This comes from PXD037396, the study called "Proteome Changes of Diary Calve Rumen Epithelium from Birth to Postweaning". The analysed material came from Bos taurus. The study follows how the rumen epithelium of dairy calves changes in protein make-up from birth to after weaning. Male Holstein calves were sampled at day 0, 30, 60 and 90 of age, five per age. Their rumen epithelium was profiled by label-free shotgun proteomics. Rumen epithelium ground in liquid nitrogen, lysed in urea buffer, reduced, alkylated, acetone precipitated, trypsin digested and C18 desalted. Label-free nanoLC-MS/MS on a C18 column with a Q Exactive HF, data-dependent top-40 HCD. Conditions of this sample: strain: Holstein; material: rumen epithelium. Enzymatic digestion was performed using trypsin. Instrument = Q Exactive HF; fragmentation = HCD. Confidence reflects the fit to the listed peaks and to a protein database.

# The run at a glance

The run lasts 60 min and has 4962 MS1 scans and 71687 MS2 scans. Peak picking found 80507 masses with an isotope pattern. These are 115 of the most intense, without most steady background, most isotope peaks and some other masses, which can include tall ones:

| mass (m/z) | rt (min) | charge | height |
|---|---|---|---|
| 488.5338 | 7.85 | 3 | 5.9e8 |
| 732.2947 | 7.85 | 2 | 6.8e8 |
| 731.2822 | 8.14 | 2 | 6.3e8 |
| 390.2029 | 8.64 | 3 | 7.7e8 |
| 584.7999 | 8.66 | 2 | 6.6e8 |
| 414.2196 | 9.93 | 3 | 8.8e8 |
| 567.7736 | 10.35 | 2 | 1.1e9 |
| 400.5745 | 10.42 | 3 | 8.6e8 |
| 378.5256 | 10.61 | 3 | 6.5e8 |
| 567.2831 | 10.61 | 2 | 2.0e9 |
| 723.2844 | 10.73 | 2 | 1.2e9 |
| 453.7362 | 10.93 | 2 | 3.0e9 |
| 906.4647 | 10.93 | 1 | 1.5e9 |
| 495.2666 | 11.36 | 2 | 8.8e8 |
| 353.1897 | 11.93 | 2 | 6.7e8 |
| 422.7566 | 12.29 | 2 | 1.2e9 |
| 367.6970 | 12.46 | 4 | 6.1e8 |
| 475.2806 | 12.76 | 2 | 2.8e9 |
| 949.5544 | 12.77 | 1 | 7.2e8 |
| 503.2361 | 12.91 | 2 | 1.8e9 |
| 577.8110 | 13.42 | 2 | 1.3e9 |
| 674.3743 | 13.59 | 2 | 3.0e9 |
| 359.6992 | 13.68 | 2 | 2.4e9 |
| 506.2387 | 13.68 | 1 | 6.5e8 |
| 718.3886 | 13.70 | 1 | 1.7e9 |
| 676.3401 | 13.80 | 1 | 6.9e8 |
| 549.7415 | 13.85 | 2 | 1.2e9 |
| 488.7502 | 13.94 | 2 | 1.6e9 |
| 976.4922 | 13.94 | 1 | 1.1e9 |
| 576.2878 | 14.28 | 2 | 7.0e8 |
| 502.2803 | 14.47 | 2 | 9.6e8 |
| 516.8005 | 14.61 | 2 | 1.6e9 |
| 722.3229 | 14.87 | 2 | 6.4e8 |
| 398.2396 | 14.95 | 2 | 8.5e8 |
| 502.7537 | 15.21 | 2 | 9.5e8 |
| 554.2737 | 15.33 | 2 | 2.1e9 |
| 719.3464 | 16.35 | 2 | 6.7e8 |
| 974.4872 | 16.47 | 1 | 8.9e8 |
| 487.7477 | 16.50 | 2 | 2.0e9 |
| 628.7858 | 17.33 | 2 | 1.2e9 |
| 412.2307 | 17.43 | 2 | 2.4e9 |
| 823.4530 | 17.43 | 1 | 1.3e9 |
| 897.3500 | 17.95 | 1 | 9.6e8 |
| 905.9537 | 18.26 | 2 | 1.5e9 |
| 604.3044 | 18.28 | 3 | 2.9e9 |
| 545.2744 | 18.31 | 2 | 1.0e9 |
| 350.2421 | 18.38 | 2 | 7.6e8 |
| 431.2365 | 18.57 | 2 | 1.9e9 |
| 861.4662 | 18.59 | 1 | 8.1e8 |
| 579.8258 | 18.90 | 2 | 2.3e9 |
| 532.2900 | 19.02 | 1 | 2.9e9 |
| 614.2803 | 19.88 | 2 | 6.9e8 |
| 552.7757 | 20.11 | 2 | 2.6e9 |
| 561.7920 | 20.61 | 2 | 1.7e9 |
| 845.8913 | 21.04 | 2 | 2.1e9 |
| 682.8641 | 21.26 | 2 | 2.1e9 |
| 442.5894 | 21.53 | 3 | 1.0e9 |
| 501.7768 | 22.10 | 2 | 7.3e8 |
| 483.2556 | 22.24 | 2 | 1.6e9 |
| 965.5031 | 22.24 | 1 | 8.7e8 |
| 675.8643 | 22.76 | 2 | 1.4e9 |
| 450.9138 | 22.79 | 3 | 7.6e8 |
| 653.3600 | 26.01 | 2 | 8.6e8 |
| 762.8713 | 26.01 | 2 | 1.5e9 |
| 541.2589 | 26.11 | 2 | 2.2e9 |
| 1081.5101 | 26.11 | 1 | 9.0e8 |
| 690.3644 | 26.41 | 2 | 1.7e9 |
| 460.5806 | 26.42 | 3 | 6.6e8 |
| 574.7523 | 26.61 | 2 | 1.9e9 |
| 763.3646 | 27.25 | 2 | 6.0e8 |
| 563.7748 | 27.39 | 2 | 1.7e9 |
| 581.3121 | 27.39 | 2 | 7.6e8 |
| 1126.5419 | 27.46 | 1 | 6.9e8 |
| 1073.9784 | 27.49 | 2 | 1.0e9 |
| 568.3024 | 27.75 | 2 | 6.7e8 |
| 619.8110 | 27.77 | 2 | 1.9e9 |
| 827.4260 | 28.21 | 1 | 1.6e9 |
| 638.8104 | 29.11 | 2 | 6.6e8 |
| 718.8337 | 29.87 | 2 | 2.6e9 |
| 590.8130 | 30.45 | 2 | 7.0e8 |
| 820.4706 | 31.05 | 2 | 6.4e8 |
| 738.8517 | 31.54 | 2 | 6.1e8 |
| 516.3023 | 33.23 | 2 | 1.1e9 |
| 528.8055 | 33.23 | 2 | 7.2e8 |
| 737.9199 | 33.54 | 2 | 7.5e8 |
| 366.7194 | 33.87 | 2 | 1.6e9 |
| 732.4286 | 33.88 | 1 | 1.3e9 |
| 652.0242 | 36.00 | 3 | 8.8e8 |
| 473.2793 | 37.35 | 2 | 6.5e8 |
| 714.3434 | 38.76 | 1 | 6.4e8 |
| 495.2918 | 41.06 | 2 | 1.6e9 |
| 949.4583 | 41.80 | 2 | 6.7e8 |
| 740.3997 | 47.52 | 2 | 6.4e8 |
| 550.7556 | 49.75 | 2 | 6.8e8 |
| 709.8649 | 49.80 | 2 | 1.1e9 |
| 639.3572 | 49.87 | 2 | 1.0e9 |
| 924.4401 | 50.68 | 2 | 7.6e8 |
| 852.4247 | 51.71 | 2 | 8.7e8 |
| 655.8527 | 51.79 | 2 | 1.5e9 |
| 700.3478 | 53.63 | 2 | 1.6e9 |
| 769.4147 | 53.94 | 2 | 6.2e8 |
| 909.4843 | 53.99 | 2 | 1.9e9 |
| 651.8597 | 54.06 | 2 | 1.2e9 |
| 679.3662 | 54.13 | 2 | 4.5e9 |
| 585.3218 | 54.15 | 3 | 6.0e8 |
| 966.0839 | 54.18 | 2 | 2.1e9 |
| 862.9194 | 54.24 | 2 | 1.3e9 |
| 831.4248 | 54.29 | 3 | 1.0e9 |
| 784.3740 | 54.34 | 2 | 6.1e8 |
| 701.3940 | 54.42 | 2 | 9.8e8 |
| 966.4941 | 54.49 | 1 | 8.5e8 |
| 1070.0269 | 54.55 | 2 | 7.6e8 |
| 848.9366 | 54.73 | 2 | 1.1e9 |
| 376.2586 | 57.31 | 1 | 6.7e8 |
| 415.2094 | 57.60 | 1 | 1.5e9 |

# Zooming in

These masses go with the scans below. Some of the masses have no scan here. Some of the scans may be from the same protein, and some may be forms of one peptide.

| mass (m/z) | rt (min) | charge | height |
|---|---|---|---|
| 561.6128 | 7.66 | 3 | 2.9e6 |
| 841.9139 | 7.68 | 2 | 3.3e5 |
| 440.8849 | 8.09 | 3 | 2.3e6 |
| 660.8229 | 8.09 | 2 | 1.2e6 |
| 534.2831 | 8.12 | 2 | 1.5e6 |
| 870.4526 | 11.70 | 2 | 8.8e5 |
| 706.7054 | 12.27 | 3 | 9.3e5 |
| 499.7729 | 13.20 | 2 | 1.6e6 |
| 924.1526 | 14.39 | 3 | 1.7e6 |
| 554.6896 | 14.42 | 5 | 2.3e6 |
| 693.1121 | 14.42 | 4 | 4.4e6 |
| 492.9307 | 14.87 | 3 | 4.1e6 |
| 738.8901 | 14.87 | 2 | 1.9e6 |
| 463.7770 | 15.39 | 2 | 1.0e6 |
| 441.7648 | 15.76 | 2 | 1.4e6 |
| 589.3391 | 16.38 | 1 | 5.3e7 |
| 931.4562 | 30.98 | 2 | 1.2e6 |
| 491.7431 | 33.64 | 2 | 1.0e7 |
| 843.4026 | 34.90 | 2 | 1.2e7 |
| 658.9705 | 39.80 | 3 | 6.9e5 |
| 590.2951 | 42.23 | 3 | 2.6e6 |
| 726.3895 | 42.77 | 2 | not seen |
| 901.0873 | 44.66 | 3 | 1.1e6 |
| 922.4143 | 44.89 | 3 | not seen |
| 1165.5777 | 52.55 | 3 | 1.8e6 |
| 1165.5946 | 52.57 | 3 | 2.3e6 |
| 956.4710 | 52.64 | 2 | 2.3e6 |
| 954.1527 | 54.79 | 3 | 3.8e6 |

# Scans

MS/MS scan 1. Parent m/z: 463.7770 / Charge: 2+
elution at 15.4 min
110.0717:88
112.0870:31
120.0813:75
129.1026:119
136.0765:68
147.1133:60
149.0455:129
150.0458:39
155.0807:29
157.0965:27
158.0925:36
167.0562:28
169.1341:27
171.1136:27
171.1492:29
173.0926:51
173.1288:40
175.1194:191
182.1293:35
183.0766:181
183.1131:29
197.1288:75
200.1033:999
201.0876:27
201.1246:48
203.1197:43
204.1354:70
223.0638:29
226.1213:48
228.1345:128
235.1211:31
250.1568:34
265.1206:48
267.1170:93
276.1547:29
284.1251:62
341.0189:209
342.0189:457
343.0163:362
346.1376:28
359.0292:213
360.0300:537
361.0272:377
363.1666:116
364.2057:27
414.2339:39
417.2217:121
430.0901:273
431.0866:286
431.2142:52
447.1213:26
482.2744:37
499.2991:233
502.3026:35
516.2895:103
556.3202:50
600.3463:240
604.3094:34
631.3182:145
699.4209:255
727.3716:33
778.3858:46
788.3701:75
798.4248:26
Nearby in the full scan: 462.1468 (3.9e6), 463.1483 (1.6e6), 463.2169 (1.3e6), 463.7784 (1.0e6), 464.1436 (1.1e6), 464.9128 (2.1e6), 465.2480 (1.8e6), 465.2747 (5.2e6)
Fragment matches: y1 +R at 175.12 | y4 +PQV at 499.30 | y4(2+) at 250.16 | y5 +T at 600.35 | y6 +V at 699.42 | b3 +AGV at 228.13 | y1-17 at 158.09 | y4-17 at 482.27 | imm(R-17) at 112.09
Candidate peptides:
#1 AGVVTPQVR, confident, 98%
Source protein: Treacle ribosome biogenesis factor 1 (TCOF1, E1BHU1)
Probable second peptide in the scan: M[Oxidation]FDVGGQR/2 at m/z 463.22, with y4 at 417.22 | y5 at 516.29 | y6 at 631.32 | y7 at 778.39

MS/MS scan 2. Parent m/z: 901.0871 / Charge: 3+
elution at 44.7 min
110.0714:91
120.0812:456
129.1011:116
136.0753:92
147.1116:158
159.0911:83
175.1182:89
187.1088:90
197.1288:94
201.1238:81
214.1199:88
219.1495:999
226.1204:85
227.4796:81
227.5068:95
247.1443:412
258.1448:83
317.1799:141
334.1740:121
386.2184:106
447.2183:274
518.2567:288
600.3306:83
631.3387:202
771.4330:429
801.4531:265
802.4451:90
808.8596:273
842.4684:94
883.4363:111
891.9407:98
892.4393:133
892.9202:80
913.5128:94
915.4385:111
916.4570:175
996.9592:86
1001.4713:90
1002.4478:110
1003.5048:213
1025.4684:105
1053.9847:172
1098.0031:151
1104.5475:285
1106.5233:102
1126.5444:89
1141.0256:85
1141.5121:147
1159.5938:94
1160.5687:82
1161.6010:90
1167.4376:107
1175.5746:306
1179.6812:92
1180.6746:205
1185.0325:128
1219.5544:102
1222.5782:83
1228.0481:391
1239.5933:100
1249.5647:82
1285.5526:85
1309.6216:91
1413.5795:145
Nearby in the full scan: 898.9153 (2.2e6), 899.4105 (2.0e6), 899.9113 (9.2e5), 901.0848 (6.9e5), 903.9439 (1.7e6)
Fragment matches: nothing assigned
Candidate peptides: no reliable match

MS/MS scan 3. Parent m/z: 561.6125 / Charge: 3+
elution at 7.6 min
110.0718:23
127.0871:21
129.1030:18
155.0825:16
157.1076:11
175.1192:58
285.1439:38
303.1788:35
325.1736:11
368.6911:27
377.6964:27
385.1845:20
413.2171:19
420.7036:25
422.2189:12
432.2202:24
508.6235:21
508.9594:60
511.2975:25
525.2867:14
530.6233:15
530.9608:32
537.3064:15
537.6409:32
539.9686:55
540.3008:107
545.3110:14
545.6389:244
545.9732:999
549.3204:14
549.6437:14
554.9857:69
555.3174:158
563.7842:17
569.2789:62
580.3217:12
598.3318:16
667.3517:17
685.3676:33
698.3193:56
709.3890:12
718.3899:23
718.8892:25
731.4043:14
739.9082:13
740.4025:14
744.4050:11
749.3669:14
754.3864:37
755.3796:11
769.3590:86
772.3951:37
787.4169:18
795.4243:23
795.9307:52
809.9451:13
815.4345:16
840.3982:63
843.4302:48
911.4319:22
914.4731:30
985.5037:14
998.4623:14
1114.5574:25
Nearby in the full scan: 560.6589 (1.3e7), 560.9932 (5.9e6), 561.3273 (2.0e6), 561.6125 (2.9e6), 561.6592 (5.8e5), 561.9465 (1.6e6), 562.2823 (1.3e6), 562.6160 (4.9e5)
Fragment matches: y1 +R at 175.12 | y2 +Q at 303.18 | y3 +E at 432.22 | y4 +H at 569.28 | y4(2+) at 285.14 | y5 +E at 698.32 | y6 +A at 769.36 | y6(2+) at 385.18 | y7 +A at 840.40 | y7(2+) at 420.70 | y8 +A at 911.43 | y9 +S at 998.46 | b5 at 511.30 | b6 +S at 598.33 | b7 +S at 685.37 | b8 +S at 772.40 | b9 +A at 843.43 | b9(2+) at 422.22 | b10 +A at 914.47 | b11 +A at 985.50 | b12 +E at 1114.56 | y1-18 at 157.11 | b6-18 at 580.32 | b7-18 at 667.35 | b8-18 at 754.39 | b8-17 at 755.38 | b8-18(2+) at 377.70 | b9-18(2+) at 413.22 | a8 at 744.41 | a9 at 815.43 | imm(H) at 110.07
Candidate peptides:
#1 RPASVSSSAAAEHEQR, confident, 99%
Source protein: Interferon regulatory factor 2 binding protein 2 (IRF2BP2, G3MXD0)

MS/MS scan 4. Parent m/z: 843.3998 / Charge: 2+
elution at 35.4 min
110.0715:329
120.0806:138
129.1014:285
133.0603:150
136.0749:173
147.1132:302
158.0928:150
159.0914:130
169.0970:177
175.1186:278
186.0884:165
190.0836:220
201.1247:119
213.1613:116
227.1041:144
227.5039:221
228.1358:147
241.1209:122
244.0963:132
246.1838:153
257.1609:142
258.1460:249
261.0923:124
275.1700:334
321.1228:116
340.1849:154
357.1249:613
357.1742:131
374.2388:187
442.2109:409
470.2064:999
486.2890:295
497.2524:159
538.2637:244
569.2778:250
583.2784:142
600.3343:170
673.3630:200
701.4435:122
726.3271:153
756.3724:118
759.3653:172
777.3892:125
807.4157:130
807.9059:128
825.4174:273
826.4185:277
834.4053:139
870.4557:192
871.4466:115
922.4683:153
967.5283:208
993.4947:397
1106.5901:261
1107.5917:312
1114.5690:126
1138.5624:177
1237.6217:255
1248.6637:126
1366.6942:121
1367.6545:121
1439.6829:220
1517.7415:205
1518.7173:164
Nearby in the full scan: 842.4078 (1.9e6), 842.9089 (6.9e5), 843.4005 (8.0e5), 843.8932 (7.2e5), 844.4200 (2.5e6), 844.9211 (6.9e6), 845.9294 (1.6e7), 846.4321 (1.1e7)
Fragment matches: nothing assigned
Candidate peptides: no reliable match

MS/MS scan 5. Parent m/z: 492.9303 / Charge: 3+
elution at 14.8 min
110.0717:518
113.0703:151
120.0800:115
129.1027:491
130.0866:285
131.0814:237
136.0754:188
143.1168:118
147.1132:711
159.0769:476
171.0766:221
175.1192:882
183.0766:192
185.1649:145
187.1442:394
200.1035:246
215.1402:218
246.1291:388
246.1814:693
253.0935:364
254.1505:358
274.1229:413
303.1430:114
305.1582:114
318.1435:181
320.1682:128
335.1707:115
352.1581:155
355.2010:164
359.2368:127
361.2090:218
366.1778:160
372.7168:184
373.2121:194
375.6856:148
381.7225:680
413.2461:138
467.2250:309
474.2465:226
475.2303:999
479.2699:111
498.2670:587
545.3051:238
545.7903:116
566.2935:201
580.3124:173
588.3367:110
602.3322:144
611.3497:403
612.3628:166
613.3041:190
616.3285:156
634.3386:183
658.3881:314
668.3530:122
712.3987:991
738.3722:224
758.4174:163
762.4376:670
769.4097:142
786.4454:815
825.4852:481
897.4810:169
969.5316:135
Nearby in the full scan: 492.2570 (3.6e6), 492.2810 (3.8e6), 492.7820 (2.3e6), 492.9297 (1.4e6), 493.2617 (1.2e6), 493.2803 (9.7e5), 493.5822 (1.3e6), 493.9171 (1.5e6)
Fragment matches: y1 +K at 147.11 | y6 at 762.44 | y6(2+) at 381.72 | y9(2+) +VND at 545.79 | y10(2+) +L at 602.33 | b2 +IC[Carbamidomethyl] at 274.12 | y1-18 at 129.10 | y1-17 at 130.09 | y6-17(2+) at 373.21 | a2 at 246.13 | int PRPQ at 479.27 | int PRPQH at 616.33 | imm(H) at 110.07
Candidate peptides:
#1 IC[Carbamidomethyl]LVNDPRPQHK, probable, 90%
Source protein: Bleomycin hydrolase (BLMH, A0AAA9S1Z8)
Probable second peptide in the scan: GTLTIHDVK/2 at m/z 492.28, with b2 at 159.08 | y2 at 246.18 | y3 at 361.21 | y4 at 498.27 | y5 at 611.35 | y6 at 712.40 | y7 at 825.49

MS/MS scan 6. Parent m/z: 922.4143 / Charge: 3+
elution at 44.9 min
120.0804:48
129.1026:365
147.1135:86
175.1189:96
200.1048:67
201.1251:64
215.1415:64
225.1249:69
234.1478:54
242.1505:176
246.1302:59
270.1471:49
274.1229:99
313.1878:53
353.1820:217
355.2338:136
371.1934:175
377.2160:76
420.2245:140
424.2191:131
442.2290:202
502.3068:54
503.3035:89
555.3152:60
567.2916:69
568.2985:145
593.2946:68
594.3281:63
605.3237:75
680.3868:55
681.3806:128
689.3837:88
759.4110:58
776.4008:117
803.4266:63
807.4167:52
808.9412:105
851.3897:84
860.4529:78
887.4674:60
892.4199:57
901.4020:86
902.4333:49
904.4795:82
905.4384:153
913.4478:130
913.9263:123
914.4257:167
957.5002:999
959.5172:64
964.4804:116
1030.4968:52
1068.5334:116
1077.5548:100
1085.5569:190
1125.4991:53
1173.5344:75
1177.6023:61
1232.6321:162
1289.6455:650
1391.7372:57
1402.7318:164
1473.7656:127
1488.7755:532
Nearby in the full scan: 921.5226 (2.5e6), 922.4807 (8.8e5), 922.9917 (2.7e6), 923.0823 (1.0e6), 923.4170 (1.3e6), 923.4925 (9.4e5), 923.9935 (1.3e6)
Fragment matches: y1 +K at 147.11 | y6 at 776.40 | y7 +H at 913.45 | y9 +EM at 1173.53 | y17(2+) at 1030.50 | b2 +IC[Carbamidomethyl] at 274.12 | y1-18 at 129.10 | a2 at 246.13
Candidate peptides:
#1 IC[Carbamidomethyl]SC[Carbamidomethyl]GQSGLLENC[Carbamidomethyl]IEMHC[Carbamidomethyl]IDLQK, probable, 90%
Source protein: Reversion-inducing cysteine-rich protein with Kazal motifs (RECK, E1BCI6)

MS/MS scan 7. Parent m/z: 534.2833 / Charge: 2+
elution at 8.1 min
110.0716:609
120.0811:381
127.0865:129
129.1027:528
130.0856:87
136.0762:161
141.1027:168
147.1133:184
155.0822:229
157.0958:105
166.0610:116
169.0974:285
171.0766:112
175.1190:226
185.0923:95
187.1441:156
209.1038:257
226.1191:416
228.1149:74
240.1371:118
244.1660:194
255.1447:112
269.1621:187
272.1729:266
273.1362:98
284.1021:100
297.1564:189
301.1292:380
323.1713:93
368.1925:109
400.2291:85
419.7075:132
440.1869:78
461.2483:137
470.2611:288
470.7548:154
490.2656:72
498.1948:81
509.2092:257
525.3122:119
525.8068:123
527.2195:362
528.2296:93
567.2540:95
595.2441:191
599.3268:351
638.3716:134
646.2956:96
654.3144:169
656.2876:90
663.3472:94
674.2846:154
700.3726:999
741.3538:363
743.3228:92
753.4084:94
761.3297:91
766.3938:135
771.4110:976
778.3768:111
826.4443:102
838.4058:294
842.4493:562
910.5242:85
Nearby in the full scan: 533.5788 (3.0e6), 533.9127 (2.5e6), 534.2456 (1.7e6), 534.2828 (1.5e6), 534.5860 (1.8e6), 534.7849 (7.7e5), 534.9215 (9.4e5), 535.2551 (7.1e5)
Fragment matches: y1 +R at 175.12 | y2 +P at 272.17 | y3 +Q at 400.23 | y5 +QA at 599.33 | y6 +T at 700.37 | y7 +A at 771.41 | y8 +A at 842.45 | b3 +AGP at 226.12 | b4 +A at 297.16 | b5 +A at 368.19 | y2-17 at 255.14 | y7-18 at 753.41 | y9-18(2+) at 461.25 | a4 at 269.16
Candidate peptides:
#1 AGPAATQAQPR, confident, 99%
Source protein: Treacle ribosome biogenesis factor 1 (TCOF1, E1BHU1)

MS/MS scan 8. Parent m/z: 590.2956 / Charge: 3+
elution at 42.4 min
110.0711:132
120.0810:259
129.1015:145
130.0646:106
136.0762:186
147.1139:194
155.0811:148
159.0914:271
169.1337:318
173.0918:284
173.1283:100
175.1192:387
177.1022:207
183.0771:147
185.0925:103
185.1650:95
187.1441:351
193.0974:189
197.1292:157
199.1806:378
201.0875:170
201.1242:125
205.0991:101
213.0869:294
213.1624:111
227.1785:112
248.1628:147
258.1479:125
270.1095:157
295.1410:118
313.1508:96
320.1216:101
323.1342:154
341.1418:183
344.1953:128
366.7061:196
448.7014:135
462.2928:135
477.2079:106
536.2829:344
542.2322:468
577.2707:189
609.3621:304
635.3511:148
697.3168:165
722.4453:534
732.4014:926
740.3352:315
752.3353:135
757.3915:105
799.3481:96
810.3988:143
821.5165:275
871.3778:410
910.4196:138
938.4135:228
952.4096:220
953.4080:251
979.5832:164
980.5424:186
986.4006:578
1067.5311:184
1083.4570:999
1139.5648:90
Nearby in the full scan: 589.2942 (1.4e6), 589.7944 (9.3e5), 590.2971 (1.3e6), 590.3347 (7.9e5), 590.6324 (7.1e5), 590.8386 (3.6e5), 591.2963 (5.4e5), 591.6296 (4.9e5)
Fragment matches: y1 +R at 175.12 | y4 +FVD at 536.28 | y5 +V at 635.35 | y6 +P at 732.40 | y6(2+) at 366.71 | b8 at 752.34 | b9 +W at 938.41 | a9 at 910.42 | int PVF at 344.20 | imm(H) at 110.07 | imm(F) at 120.08 | imm(W) at 159.09
Candidate peptides:
#1 AVHQGDSGWVPVFVDR, probable, 90%
Source protein: Cytosolic Fe-S cluster assembly factor NUBP2 (NUBP2, Q3MHY6)

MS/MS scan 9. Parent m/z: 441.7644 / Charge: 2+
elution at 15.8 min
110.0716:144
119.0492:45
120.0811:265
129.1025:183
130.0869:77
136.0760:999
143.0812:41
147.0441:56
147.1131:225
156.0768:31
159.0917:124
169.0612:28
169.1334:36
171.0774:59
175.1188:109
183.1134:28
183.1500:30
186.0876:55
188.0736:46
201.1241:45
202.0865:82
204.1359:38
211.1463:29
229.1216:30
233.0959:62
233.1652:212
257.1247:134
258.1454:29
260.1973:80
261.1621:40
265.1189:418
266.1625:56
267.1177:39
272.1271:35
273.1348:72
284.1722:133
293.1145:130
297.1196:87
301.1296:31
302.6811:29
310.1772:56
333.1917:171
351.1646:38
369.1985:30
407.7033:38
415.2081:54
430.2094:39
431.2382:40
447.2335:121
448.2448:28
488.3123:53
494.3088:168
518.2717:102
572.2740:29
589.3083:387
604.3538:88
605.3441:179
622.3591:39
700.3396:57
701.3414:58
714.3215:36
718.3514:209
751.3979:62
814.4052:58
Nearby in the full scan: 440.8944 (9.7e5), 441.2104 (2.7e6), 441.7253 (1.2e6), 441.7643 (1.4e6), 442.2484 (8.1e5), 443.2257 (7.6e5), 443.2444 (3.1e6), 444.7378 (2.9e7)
Fragment matches: y1 +K at 147.11 | y2 +H at 284.17 | y4 +PI at 494.31 | b2 +FL at 261.16 | y1-18 at 129.10 | y1-17 at 130.09 | y2-18 at 266.16 | y5-17 at 605.34 | a2 at 233.17 | imm(H) at 110.07 | imm(F) at 120.08
Candidate peptides:
#1 FLQPIHK, probable, 95%
Source protein: Protein transport protein Sec23B (SEC23B, Q3SZN2)
Probable second peptide in the scan: YEAANWK/2 at m/z 441.21, with b2 at 293.11 | y2 at 333.19 | y3 at 447.23 | y4 at 518.27 | y5 at 589.31 | y6 at 718.35

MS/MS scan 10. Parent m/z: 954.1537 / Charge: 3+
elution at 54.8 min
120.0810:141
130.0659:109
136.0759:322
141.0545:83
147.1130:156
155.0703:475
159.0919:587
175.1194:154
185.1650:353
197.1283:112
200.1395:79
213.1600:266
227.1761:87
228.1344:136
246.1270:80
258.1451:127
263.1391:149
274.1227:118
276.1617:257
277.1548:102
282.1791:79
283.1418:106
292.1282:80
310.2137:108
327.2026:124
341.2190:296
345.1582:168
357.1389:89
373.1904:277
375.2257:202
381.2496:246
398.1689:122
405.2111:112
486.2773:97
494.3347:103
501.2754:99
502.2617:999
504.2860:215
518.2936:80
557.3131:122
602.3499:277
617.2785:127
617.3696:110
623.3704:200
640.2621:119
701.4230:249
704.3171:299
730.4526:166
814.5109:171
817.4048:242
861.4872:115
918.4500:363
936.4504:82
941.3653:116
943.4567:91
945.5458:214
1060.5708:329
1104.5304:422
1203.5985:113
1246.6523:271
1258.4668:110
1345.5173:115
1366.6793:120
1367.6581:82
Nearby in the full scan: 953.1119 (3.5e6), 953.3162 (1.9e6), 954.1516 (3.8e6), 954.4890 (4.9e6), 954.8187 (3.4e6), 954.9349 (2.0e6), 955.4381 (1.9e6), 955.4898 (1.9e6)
Fragment matches: y1 +K at 147.11 | y3 +VE at 375.23 | y5 +NI at 602.35 | y6 +V at 701.42 | y7 +L at 814.51 | y8 +M at 945.55 | y9 +D at 1060.57 | y10 +W at 1246.65 | y17(2+) at 943.46 | b2 +LV at 213.16 | b3 +Q at 341.22 | b4 +Y at 504.29 | b5 +L at 617.37 | b6 +L at 730.45 | b7 +M at 861.49 | y2-18 at 258.15 | y2-17(2+) at 130.07 | b4-18 at 486.28 | a2 at 185.17 | int NPA at 283.14 | int LVN at 327.20 | int PAND at 398.17 | int QYL at 405.21 | imm(Y) at 136.08 | imm(W) at 159.09
Candidate peptides:
#1 LVQYLLMNPANDGGQWDMLVNIVEK, confident, 99%
Source protein: Bleomycin hydrolase (BLMH, A0AAA9S1Z8)

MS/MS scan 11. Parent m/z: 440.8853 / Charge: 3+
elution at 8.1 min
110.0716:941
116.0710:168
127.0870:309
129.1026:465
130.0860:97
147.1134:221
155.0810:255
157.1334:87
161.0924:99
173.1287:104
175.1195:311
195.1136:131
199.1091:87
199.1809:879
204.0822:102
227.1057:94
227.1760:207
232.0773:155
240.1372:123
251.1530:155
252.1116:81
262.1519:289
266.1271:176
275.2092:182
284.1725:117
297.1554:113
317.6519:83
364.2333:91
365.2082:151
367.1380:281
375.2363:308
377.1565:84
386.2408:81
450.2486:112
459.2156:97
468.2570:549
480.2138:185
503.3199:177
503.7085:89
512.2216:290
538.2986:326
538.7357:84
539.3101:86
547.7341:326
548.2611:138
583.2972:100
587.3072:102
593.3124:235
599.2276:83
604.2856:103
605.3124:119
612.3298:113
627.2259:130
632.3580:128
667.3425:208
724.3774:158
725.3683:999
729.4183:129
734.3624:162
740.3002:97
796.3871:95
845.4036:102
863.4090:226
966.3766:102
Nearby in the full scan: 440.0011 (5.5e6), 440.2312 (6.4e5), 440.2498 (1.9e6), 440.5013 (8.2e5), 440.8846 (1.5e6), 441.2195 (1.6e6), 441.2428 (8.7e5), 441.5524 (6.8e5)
Fragment matches: y1 +K at 147.11 | y2 +H at 284.17 | y4 +PS at 468.26 | y5 +H at 605.31 | y6 +E at 734.36 | y7 +E at 863.41 | y8(2+) +C[Carbamidomethyl] at 512.22 | y9(2+) +A at 547.73 | y10(2+) +L at 604.29 | b2 +LL at 227.18 | y1-18 at 129.10 | y1-17 at 130.09 | y4-18 at 450.25 | y5-18 at 587.31 | y7-18 at 845.40 | y8-17(2+) at 503.71 | y9-18(2+) at 538.74 | a2 at 199.18 | imm(H) at 110.07
Candidate peptides:
#1 LLAC[Carbamidomethyl]EEHPSHK, confident, 99%
Source protein: BAG family molecular chaperone regulator 5 (BAG5, Q2TA08)
Probable second peptide in the scan: HQEKEEYISR/3 at m/z 440.22, with y1 at 175.12 | y2 at 262.15 | b2 at 266.13 | y3 at 375.24 | y4 at 538.30 | y5 at 667.34 | y6 at 796.39

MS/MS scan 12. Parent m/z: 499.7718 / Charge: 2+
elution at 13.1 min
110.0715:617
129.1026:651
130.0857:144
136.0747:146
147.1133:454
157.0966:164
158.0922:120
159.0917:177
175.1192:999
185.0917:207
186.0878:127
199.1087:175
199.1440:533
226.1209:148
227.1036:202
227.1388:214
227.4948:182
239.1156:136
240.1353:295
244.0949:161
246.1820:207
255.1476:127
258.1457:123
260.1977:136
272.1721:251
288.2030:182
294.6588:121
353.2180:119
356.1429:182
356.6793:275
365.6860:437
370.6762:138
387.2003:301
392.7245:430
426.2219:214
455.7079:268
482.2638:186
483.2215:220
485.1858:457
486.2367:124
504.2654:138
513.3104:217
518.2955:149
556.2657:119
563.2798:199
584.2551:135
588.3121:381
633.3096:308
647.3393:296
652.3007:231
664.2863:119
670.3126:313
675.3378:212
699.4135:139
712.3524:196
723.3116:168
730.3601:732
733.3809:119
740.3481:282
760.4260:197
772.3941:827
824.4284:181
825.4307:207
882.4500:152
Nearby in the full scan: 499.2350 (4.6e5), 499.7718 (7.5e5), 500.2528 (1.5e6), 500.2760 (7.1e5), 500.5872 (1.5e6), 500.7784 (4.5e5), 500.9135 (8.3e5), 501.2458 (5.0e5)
Fragment matches: y1 +R at 175.12 | y2 +P at 272.17 | y4 +LQ at 513.31 | y6 +SV at 699.41 | b2 +AN at 186.09 | b5 +NSV at 486.24 | b8 +LQP at 824.43 | y2-17 at 255.15 | a2 at 158.09
Candidate peptides:
#1 ANNSVLQPR, probable, 90%
Source protein: Myocardin related transcription factor B (MRTFB, A0A3Q1MAN2)
Probable second peptide in the scan: GGENKPSVPEEEVK/3 at m/z 500.25, with y1 at 147.11 | b3 at 244.09 | y2 at 246.18 | y4 at 504.27 | y5 at 633.31 | b7 at 670.31 | y6 at 730.36

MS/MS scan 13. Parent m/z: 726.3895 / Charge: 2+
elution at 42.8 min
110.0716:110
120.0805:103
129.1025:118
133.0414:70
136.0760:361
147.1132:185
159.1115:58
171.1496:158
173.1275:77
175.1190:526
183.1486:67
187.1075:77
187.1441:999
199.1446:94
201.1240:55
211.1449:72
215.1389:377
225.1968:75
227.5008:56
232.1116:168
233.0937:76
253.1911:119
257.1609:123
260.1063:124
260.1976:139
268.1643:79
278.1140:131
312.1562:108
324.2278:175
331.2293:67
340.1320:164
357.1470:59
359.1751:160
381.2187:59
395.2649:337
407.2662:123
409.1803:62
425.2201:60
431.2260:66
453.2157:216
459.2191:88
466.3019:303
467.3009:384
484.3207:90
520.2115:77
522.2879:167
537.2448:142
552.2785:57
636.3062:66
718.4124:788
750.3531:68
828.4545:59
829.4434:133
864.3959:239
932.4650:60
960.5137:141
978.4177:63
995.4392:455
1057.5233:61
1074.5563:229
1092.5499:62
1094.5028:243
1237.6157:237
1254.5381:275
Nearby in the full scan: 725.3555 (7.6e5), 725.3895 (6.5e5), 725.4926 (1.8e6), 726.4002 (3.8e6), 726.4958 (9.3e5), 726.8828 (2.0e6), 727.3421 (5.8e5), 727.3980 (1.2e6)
Fragment matches: y1 +K at 147.11 | y2 +L at 260.20 | y3 +F at 407.27 | y4 +D at 522.29 | y6 +PV at 718.41 | y8 +NQ at 960.51 | y9 +N at 1074.56 | y10 +Y at 1237.62 | b2 +TL at 215.14 | y1-18 at 129.10 | y7-18 at 828.45 | y7-17 at 829.44 | y9-17 at 1057.52 | a2 at 187.14 | int PVD at 312.16 | int YNNQ at 520.21 | imm(F) at 120.08 | imm(Y) at 136.08
Candidate peptides:
#1 TLYNNQPVDFLK, probable, 90%
Source protein: Bleomycin hydrolase (BLMH, A0AAA9S1Z8)

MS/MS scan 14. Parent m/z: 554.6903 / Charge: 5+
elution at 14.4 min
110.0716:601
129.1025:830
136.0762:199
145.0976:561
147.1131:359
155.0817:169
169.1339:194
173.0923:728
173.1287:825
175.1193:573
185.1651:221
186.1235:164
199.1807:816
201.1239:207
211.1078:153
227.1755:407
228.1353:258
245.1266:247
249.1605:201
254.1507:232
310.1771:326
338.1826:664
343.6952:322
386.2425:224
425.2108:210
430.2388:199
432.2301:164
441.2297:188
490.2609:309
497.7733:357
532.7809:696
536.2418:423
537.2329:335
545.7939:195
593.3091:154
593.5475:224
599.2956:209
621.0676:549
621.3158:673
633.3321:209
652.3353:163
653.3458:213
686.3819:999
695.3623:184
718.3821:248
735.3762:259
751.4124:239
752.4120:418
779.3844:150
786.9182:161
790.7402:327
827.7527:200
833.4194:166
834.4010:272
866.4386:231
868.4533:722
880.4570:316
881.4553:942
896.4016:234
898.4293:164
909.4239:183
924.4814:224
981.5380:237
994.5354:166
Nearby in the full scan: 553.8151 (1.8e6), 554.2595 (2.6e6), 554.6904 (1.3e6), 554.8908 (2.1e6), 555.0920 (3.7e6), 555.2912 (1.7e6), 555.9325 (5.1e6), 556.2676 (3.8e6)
Fragment matches: y1 +K at 147.11 | y4 +TNQ at 490.26 | y6 +PV at 686.38 | y6(2+) at 343.70 | y11(2+) at 633.33 | y13(2+) +AV at 718.38 | y14(2+) +H at 786.92 | y16(2+) +FQ at 924.48 | y21(3+) at 790.74 | y22(3+) +Q at 833.42 | y23(3+) +V at 866.44 | b2 +AT at 173.09 | b11(2+) at 599.30 | b19(3+) at 695.36 | y1-18 at 129.10 | b2-18 at 155.08 | b3-18 at 254.15 | a2 at 145.10 | imm(H) at 110.07
Candidate peptides:
#1 ATVQGTQHVFQHAVHQEGKPVTNQK, probable, 90%
Source protein: Bleomycin hydrolase (BLMH, A0AAA9S1Z8)

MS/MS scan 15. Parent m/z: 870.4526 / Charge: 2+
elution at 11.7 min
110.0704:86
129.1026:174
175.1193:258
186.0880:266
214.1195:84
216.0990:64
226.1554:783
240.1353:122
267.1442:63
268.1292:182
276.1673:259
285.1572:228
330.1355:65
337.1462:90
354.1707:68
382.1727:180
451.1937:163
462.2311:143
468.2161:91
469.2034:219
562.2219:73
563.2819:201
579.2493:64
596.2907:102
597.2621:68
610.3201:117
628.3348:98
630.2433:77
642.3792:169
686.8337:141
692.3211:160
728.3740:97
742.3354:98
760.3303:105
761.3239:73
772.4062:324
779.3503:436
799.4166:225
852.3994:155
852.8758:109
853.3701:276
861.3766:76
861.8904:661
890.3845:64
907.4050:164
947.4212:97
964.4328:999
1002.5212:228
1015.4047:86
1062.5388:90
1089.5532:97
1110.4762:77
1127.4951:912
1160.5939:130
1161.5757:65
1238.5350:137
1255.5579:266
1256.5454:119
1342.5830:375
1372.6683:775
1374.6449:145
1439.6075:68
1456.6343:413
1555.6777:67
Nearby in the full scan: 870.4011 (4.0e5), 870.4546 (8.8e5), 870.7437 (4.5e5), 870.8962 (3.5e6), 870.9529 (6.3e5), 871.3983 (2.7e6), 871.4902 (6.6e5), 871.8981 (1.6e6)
Fragment matches: y1 +R at 175.12 | y2 +T at 276.17 | y10 at 1002.52 | y11 +S at 1089.55 | y12 +A at 1160.59 | y14 +PD at 1372.67 | y14(2+) at 686.83 | y16(2+) +PK at 799.42 | b3 +AAP at 240.14 | b6-17 at 563.28
Candidate peptides:
#1 AAPKPDASPSVSSTPATR, probable, 90%
Source protein: Treacle ribosome biogenesis factor 1 (TCOF1, E1BHU1)
Probable second peptide in the scan: QGVNSQYGQSETGETR/2 at m/z 870.90, with b2 at 186.09 | b3 at 285.16 | y4 at 462.23 | y6 at 692.32 | y7 at 779.35 | y9 at 964.43 | y10 at 1127.50 | y11 at 1255.56 | y12 at 1342.58 | y13 at 1456.63

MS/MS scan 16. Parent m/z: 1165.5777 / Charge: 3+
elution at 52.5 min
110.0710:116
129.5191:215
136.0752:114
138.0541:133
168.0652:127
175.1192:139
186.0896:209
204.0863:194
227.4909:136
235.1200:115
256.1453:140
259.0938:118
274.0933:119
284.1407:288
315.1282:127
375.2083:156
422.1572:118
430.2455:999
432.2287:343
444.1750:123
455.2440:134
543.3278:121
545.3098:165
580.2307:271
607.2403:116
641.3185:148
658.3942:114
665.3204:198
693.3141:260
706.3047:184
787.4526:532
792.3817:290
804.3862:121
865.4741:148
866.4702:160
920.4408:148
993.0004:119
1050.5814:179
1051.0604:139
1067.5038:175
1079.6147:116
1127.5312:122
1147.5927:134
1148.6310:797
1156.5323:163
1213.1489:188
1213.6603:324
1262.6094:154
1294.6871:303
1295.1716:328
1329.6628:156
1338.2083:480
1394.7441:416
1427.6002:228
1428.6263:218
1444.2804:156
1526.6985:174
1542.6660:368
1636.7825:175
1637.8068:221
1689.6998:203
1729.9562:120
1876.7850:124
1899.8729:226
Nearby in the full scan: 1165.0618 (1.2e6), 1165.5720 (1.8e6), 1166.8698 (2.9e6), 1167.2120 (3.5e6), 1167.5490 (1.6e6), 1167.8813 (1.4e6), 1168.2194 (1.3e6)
Fragment matches: y3 +PMK at 375.21 | y4 +G at 432.23 | y5 +L at 545.31 | y6 +I at 658.39 | y15 at 1729.96 | y15(2+) at 865.47 | y18(2+) +NQQ at 1050.58 | y20(2+) +PV at 1148.63 | y21(2+) +E at 1213.15 | y22(2+) +Y at 1294.69 | y23(2+) +S at 1338.21 | y24(2+) +L at 1394.74 | y25(2+) +V at 1444.28 | b2 +GQ at 186.09 | b3 +E at 315.13 | b4 +E at 444.18 | b5 +Y at 607.24 | b6 +V at 706.30 | y23-17(2+) at 1329.66 | int EEY at 422.16 | imm(Y) at 136.08 | y21(2+) M+1 at 1213.66
Candidate peptides:
#1 GQEEYVLSYEPVNQQEVNYTRPVIILGPMK with an M+1 precursor, possible, 40%
Source protein: Disks large homolog 1 (DLG1, A0A3Q1MC76), if the peptide is right

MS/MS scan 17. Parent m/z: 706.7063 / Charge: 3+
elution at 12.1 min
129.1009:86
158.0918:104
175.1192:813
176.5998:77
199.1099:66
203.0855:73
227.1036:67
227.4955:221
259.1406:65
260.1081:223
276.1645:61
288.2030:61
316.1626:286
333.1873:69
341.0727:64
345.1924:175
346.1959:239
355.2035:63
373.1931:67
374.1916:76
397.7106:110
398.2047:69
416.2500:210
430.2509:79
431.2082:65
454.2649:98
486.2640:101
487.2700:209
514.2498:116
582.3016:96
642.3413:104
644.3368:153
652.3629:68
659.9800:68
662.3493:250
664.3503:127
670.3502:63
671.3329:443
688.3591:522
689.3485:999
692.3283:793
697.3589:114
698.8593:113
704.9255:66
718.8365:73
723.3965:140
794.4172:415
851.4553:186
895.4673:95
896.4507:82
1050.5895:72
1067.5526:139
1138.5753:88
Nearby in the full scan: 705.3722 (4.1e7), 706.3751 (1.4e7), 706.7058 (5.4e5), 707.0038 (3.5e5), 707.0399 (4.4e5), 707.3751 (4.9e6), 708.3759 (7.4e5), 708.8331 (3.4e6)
Fragment matches: y4 at 416.25 | y7 +SGH at 697.36 | y8 +P at 794.42 | y8(2+) at 397.71 | y9 +T at 895.47 | y11 +TA at 1067.55 | y12 +A at 1138.58 | b3 +KPE at 355.20 | b4 +V at 454.26 | b5(2+) +P at 276.16 | b6 +T at 652.36 | b7 +A at 723.40 | b8 +Q at 851.46 | b13(2+) at 662.35 | y1-18 at 129.10 | y14-17(2+) at 689.35 | int PTAQ at 398.20
Candidate peptides:
#1 KPEVPTAQQATATPSGHPTAK with an M+1 precursor, confident, 99%
Source protein: Treacle ribosome biogenesis factor 1 (TCOF1, E1BHU1)

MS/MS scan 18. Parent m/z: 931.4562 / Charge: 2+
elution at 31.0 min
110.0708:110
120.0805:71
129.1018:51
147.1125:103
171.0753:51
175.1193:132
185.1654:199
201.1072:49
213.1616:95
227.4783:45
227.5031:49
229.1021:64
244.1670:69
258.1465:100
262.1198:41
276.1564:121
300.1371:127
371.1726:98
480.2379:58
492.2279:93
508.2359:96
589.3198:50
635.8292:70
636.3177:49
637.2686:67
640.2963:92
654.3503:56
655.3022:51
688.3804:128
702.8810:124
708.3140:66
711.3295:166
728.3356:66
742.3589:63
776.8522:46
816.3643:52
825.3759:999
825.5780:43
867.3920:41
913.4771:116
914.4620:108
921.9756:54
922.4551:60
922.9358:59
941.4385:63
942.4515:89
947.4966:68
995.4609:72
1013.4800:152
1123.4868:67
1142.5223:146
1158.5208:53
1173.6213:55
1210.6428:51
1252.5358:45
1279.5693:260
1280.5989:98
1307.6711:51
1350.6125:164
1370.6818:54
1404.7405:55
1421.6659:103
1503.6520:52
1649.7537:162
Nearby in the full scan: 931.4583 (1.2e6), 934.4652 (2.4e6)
Fragment matches: y1 +K at 147.11 | y2 +E at 276.16 | y4 +SE at 492.23 | y5 +Y at 655.30 | y8 +SSL at 942.45 | y9 +A at 1013.48 | y10 +E at 1142.52 | y11 +H at 1279.57 | y11(2+) at 640.30 | y12 +A at 1350.61 | y13 +A at 1421.67 | y13(2+) at 711.33 | y14(2+) +M at 776.85 | y15 +P at 1649.75 | y15(2+) at 825.38 | b2 +LV at 213.16 | b13 at 1370.68 | y1-18 at 129.10 | y2-18 at 258.15 | y9-18 at 995.46 | y15-18(2+) at 816.36 | a2 at 185.17 | parent-18(2+) at 922.46 | parent-17(2+) at 922.94 | int PM-28 at 201.11 | int PM at 229.10 | int PMA at 300.14 | int PMAA at 371.17 | int PMAAH at 508.24 | imm(H) at 110.07
Candidate peptides:
#1 LVPMAAHEASSLYSEEK, confident, 99%
Source protein: Tyrosine-protein phosphatase non-receptor type 23 (PTPN23, E1BIU7)

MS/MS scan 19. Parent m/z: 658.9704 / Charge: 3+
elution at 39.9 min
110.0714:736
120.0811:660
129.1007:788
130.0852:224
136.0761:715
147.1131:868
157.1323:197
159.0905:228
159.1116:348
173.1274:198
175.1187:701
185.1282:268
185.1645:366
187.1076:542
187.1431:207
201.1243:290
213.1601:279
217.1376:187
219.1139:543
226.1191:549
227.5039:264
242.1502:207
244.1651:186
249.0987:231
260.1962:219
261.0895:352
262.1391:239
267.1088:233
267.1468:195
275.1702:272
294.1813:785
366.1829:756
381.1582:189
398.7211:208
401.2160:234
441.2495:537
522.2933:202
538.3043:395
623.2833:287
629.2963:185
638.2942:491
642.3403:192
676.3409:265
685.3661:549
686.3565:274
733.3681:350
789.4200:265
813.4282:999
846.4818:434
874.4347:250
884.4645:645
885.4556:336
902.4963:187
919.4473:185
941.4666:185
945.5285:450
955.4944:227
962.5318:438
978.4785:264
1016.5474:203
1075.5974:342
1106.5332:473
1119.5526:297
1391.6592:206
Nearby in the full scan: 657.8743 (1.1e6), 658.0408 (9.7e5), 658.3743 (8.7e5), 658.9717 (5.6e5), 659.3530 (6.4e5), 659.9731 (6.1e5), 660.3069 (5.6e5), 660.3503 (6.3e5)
Fragment matches: y1 +R at 175.12 | y4 +SYL at 538.30 | y5 +F at 685.37 | y7 +GA at 813.43 | y8 +A at 884.46 | y9 +A at 955.49 | b2 +VS at 187.11 | a2 at 159.11 | imm(H) at 110.07 | imm(F) at 120.08 | imm(Y) at 136.08
Candidate peptides:
#1 VSC[Carbamidomethyl]THFQC[Carbamidomethyl]AAGAFSYLR, probable, 90%
Source protein: Tyrosine-protein phosphatase non-receptor type 23 (PTPN23, E1BIU7)

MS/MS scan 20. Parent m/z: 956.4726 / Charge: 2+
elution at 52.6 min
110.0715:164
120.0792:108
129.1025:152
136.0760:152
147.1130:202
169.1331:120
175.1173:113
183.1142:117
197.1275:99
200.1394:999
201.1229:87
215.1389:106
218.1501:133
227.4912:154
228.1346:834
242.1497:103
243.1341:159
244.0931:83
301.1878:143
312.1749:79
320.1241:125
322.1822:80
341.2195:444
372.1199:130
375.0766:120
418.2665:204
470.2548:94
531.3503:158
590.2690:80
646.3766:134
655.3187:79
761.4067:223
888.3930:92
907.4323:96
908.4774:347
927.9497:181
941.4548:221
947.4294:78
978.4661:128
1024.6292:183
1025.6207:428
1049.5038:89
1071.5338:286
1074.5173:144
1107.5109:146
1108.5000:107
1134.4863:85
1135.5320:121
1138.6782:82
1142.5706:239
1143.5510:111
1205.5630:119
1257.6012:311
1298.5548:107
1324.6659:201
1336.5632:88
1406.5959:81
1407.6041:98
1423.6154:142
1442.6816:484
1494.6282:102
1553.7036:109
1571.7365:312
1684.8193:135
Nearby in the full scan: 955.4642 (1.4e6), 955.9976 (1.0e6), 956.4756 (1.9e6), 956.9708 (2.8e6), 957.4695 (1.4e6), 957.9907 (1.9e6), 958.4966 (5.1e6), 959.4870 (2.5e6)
Fragment matches: y1 +K at 147.11 | y2 +A at 218.15 | y4 +SL at 418.27 | y5 +L at 531.35 | y6 +D at 646.38 | y7 +N[Deamidated] at 761.41 | y8 +F at 908.48 | y9 +Y at 1071.53 | y10 +A at 1142.57 | y11 +D at 1257.60 | y13 +GQ at 1442.68 | y14 +E at 1571.74 | y15 +L at 1684.82 | b2 +NL at 228.13 | b3 +L at 341.22 | b4 +E at 470.25 | y1-18 at 129.10 | y2-17 at 201.12 | y14-18 at 1553.70 | a2 at 200.14 | int LE-28 at 215.14 | int LE at 243.13 | int QD at 244.09 | imm(F) at 120.08 | imm(Y) at 136.08
Candidate peptides:
#1 NLLEGQDAYFN[Deamidated]DLSLAK, confident, 99%
Source protein: Keratin, type I cytoskeletal 19 (KRT19, P08728) (or a close relative)

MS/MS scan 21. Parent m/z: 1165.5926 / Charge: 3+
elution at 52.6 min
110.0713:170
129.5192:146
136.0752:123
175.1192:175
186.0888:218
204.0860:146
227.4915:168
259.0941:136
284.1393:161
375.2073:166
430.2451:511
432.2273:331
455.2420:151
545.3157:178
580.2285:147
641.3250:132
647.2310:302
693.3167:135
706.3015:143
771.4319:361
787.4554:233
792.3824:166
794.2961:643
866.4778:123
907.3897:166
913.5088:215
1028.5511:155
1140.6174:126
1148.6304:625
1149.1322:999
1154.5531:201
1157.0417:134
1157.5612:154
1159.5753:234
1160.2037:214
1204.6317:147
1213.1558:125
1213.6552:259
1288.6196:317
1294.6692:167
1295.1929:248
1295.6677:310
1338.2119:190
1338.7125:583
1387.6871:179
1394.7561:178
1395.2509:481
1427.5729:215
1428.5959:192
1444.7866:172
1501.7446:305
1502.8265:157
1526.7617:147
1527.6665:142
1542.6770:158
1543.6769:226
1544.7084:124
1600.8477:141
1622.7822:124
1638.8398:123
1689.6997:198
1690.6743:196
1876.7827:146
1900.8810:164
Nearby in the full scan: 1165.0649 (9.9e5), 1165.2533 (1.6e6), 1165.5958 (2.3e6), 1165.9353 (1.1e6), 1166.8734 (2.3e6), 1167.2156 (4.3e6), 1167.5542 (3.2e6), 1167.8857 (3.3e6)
Fragment matches: y3 +PMK at 375.21 | y4 +G at 432.23 | y5 +L at 545.32 | y20(2+) at 1149.13 | y21(2+) +E at 1213.66 | y22(2+) +Y at 1295.19 | y23(2+) +S at 1338.71 | y24(2+) +L at 1395.25 | y25(2+) +V at 1444.79 | b2 +GQ at 186.09 | b6 at 706.30 | y20-17(2+) at 1140.62 | y21-18(2+) at 1204.63 | parent-18(3+) at 1159.58 | imm(Y) at 136.08
Candidate peptides:
#1 GQEEYVLSYEPVN[Deamidated]QQEVNYTRPVIILGPMK, possible, 40%
#2 GQEEYVLSYEPVNQQEVN[Deamidated]YTRPVIILGPMK, unlikely, 30%
#3 GQEEYVLSYEPVNQQ[Deamidated]EVNYTRPVIILGPMK, unlikely, 5%
#4 GQEEYVLSYEPVNQ[Deamidated]QEVNYTRPVIILGPMK, unlikely, 5%
Source protein: Disks large homolog 1 (DLG1, A0A3Q1MC76), if the peptide is right

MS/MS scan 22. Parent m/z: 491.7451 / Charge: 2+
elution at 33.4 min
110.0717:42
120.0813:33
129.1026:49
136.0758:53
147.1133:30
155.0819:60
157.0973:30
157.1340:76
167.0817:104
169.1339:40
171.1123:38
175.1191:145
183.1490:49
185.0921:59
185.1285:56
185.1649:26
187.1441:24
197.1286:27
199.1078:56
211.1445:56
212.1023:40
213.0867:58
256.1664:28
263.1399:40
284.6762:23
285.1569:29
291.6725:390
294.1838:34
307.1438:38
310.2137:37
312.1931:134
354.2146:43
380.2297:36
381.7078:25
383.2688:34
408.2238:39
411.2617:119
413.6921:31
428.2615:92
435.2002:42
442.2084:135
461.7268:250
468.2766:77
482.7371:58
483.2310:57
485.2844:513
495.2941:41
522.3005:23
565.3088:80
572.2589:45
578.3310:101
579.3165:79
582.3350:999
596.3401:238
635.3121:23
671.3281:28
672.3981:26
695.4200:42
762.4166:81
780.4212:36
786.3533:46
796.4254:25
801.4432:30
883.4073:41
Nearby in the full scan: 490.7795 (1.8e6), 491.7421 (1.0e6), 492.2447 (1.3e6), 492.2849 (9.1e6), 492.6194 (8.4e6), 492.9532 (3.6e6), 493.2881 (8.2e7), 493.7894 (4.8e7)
Fragment matches: y1 +K at 147.11 | y2 +C[Carbamidomethyl] at 307.14 | y4 +GA at 435.20 | y5 +H at 572.26 | y6 +V at 671.33 | y7 +D at 786.35 | y8 +P at 883.41 | y8(2+) at 442.21 | b2 +VP at 197.13 | y1-18 at 129.10 | a2 at 169.13 | parent-18(2+) at 482.74 | parent-17(2+) at 483.23 | imm(H) at 110.07
Candidate peptides:
#1 VPDVHGAC[Carbamidomethyl]K, probable, 90%
Source protein: Lactoylglutathione lyase (GLO1, A4FUZ1)

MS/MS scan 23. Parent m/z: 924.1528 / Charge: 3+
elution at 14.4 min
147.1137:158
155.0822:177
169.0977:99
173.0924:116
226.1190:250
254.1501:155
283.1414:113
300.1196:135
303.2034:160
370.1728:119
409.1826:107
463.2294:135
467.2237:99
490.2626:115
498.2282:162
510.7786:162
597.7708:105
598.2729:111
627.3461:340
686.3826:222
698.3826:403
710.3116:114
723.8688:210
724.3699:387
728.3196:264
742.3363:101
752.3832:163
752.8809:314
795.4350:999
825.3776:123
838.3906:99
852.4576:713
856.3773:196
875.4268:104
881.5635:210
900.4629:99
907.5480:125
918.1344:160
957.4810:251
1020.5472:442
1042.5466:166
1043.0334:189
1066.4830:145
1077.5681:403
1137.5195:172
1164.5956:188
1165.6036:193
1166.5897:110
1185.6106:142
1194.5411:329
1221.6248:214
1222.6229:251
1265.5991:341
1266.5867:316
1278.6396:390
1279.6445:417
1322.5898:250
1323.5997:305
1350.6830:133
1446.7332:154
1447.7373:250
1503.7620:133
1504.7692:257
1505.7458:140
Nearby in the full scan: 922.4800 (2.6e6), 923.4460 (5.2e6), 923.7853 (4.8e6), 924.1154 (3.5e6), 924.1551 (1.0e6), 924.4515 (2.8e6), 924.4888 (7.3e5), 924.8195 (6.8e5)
Fragment matches: y1 +K at 147.11 | y4 +TNQ at 490.26 | y6 +PV at 686.38 | y18(2+) at 1042.55 | y21(2+) +GTQ at 1185.61 | b2 +AT at 173.09 | b14 at 1504.77 | b14(2+) at 752.88 | b2-18 at 155.08 | b3-18 at 254.15 | parent-17(3+) at 918.13
Candidate peptides:
#1 ATVQGTQHVFQHAVHQEGKPVTNQK with an M+1 precursor, probable, 85%
Source protein: Bleomycin hydrolase (BLMH, A0AAA9S1Z8)

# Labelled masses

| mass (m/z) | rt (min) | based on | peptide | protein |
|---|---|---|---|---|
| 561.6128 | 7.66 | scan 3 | RPASVSSSAAAEHEQR | IRF2BP2 |
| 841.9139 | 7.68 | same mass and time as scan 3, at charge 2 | RPASVSSSAAAEHEQR | IRF2BP2 |
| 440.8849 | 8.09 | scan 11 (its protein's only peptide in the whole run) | LLAC[Carbamidomethyl]EEHPSHK | BAG5 (rests on one peptide) |
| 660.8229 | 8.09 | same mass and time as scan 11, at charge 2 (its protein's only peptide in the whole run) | LLAC[Carbamidomethyl]EEHPSHK | BAG5 (rests on one peptide) |
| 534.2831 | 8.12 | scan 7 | AGPAATQAQPR | TCOF1 |
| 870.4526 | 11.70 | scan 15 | AAPKPDASPSVSSTPATR | TCOF1 |
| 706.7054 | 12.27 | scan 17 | KPEVPTAQQATATPSGHPTAK with an M+1 precursor | TCOF1 |
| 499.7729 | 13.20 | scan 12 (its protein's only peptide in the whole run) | ANNSVLQPR | MRTFB (rests on one peptide) |
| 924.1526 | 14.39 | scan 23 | ATVQGTQHVFQHAVHQEGKPVTNQK with an M+1 precursor | BLMH |
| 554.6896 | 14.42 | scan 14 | ATVQGTQHVFQHAVHQEGKPVTNQK | BLMH |
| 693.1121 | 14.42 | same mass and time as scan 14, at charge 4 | ATVQGTQHVFQHAVHQEGKPVTNQK | BLMH |
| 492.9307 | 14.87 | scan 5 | IC[Carbamidomethyl]LVNDPRPQHK | BLMH |
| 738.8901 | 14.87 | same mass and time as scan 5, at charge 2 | IC[Carbamidomethyl]LVNDPRPQHK | BLMH |
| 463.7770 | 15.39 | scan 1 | AGVVTPQVR | TCOF1 |
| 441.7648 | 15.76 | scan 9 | FLQPIHK | SEC23B |
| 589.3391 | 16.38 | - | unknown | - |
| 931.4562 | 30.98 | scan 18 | LVPMAAHEASSLYSEEK | PTPN23 |
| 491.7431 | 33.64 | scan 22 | VPDVHGAC[Carbamidomethyl]K | GLO1 |
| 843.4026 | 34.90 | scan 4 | unknown | - |
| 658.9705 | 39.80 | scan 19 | VSC[Carbamidomethyl]THFQC[Carbamidomethyl]AAGAFSYLR | PTPN23 |
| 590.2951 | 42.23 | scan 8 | AVHQGDSGWVPVFVDR | NUBP2 |
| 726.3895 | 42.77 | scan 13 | TLYNNQPVDFLK | BLMH |
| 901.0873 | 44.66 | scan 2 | unknown | - |
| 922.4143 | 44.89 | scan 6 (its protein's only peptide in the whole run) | IC[Carbamidomethyl]SC[Carbamidomethyl]GQSGLLENC[Carbamidomethyl]IEMHC[Carbamidomethyl]IDLQK | RECK (rests on one peptide) |
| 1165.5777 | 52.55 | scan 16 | GQEEYVLSYEPVNQQEVNYTRPVIILGPMK with an M+1 precursor (only a guess) | DLG1, if the peptide is right |
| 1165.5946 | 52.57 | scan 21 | GQEEYVLSYEPVN[Deamidated]QQEVNYTRPVIILGPMK (only a guess) | DLG1, if the peptide is right |
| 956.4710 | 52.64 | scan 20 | NLLEGQDAYFN[Deamidated]DLSLAK | KRT19 (or a close relative) |
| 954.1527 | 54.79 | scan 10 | LVQYLLMNPANDGGQWDMLVNIVEK | BLMH |

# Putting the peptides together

- Scans 1, 7, 15 and 17: 4 peptides of Treacle ribosome biogenesis factor 1 (TCOF1, E1BHU1). These scans cover residues 248-256, 392-402, 1098-1118 and 1198-1215 of its 1458 residues.
- Scans 5, 10, 13, 14 and 23: 4 peptides of Bleomycin hydrolase (BLMH, A0AAA9S1Z8). These scans cover residues 57-81, 145-169, 281-292 and 311-322 of its 468 residues.
- Scans 18 and 19: 2 peptides of Tyrosine-protein phosphatase non-receptor type 23 (PTPN23, E1BIU7). These scans cover residues 142-158 and 360-376 of its 1617 residues.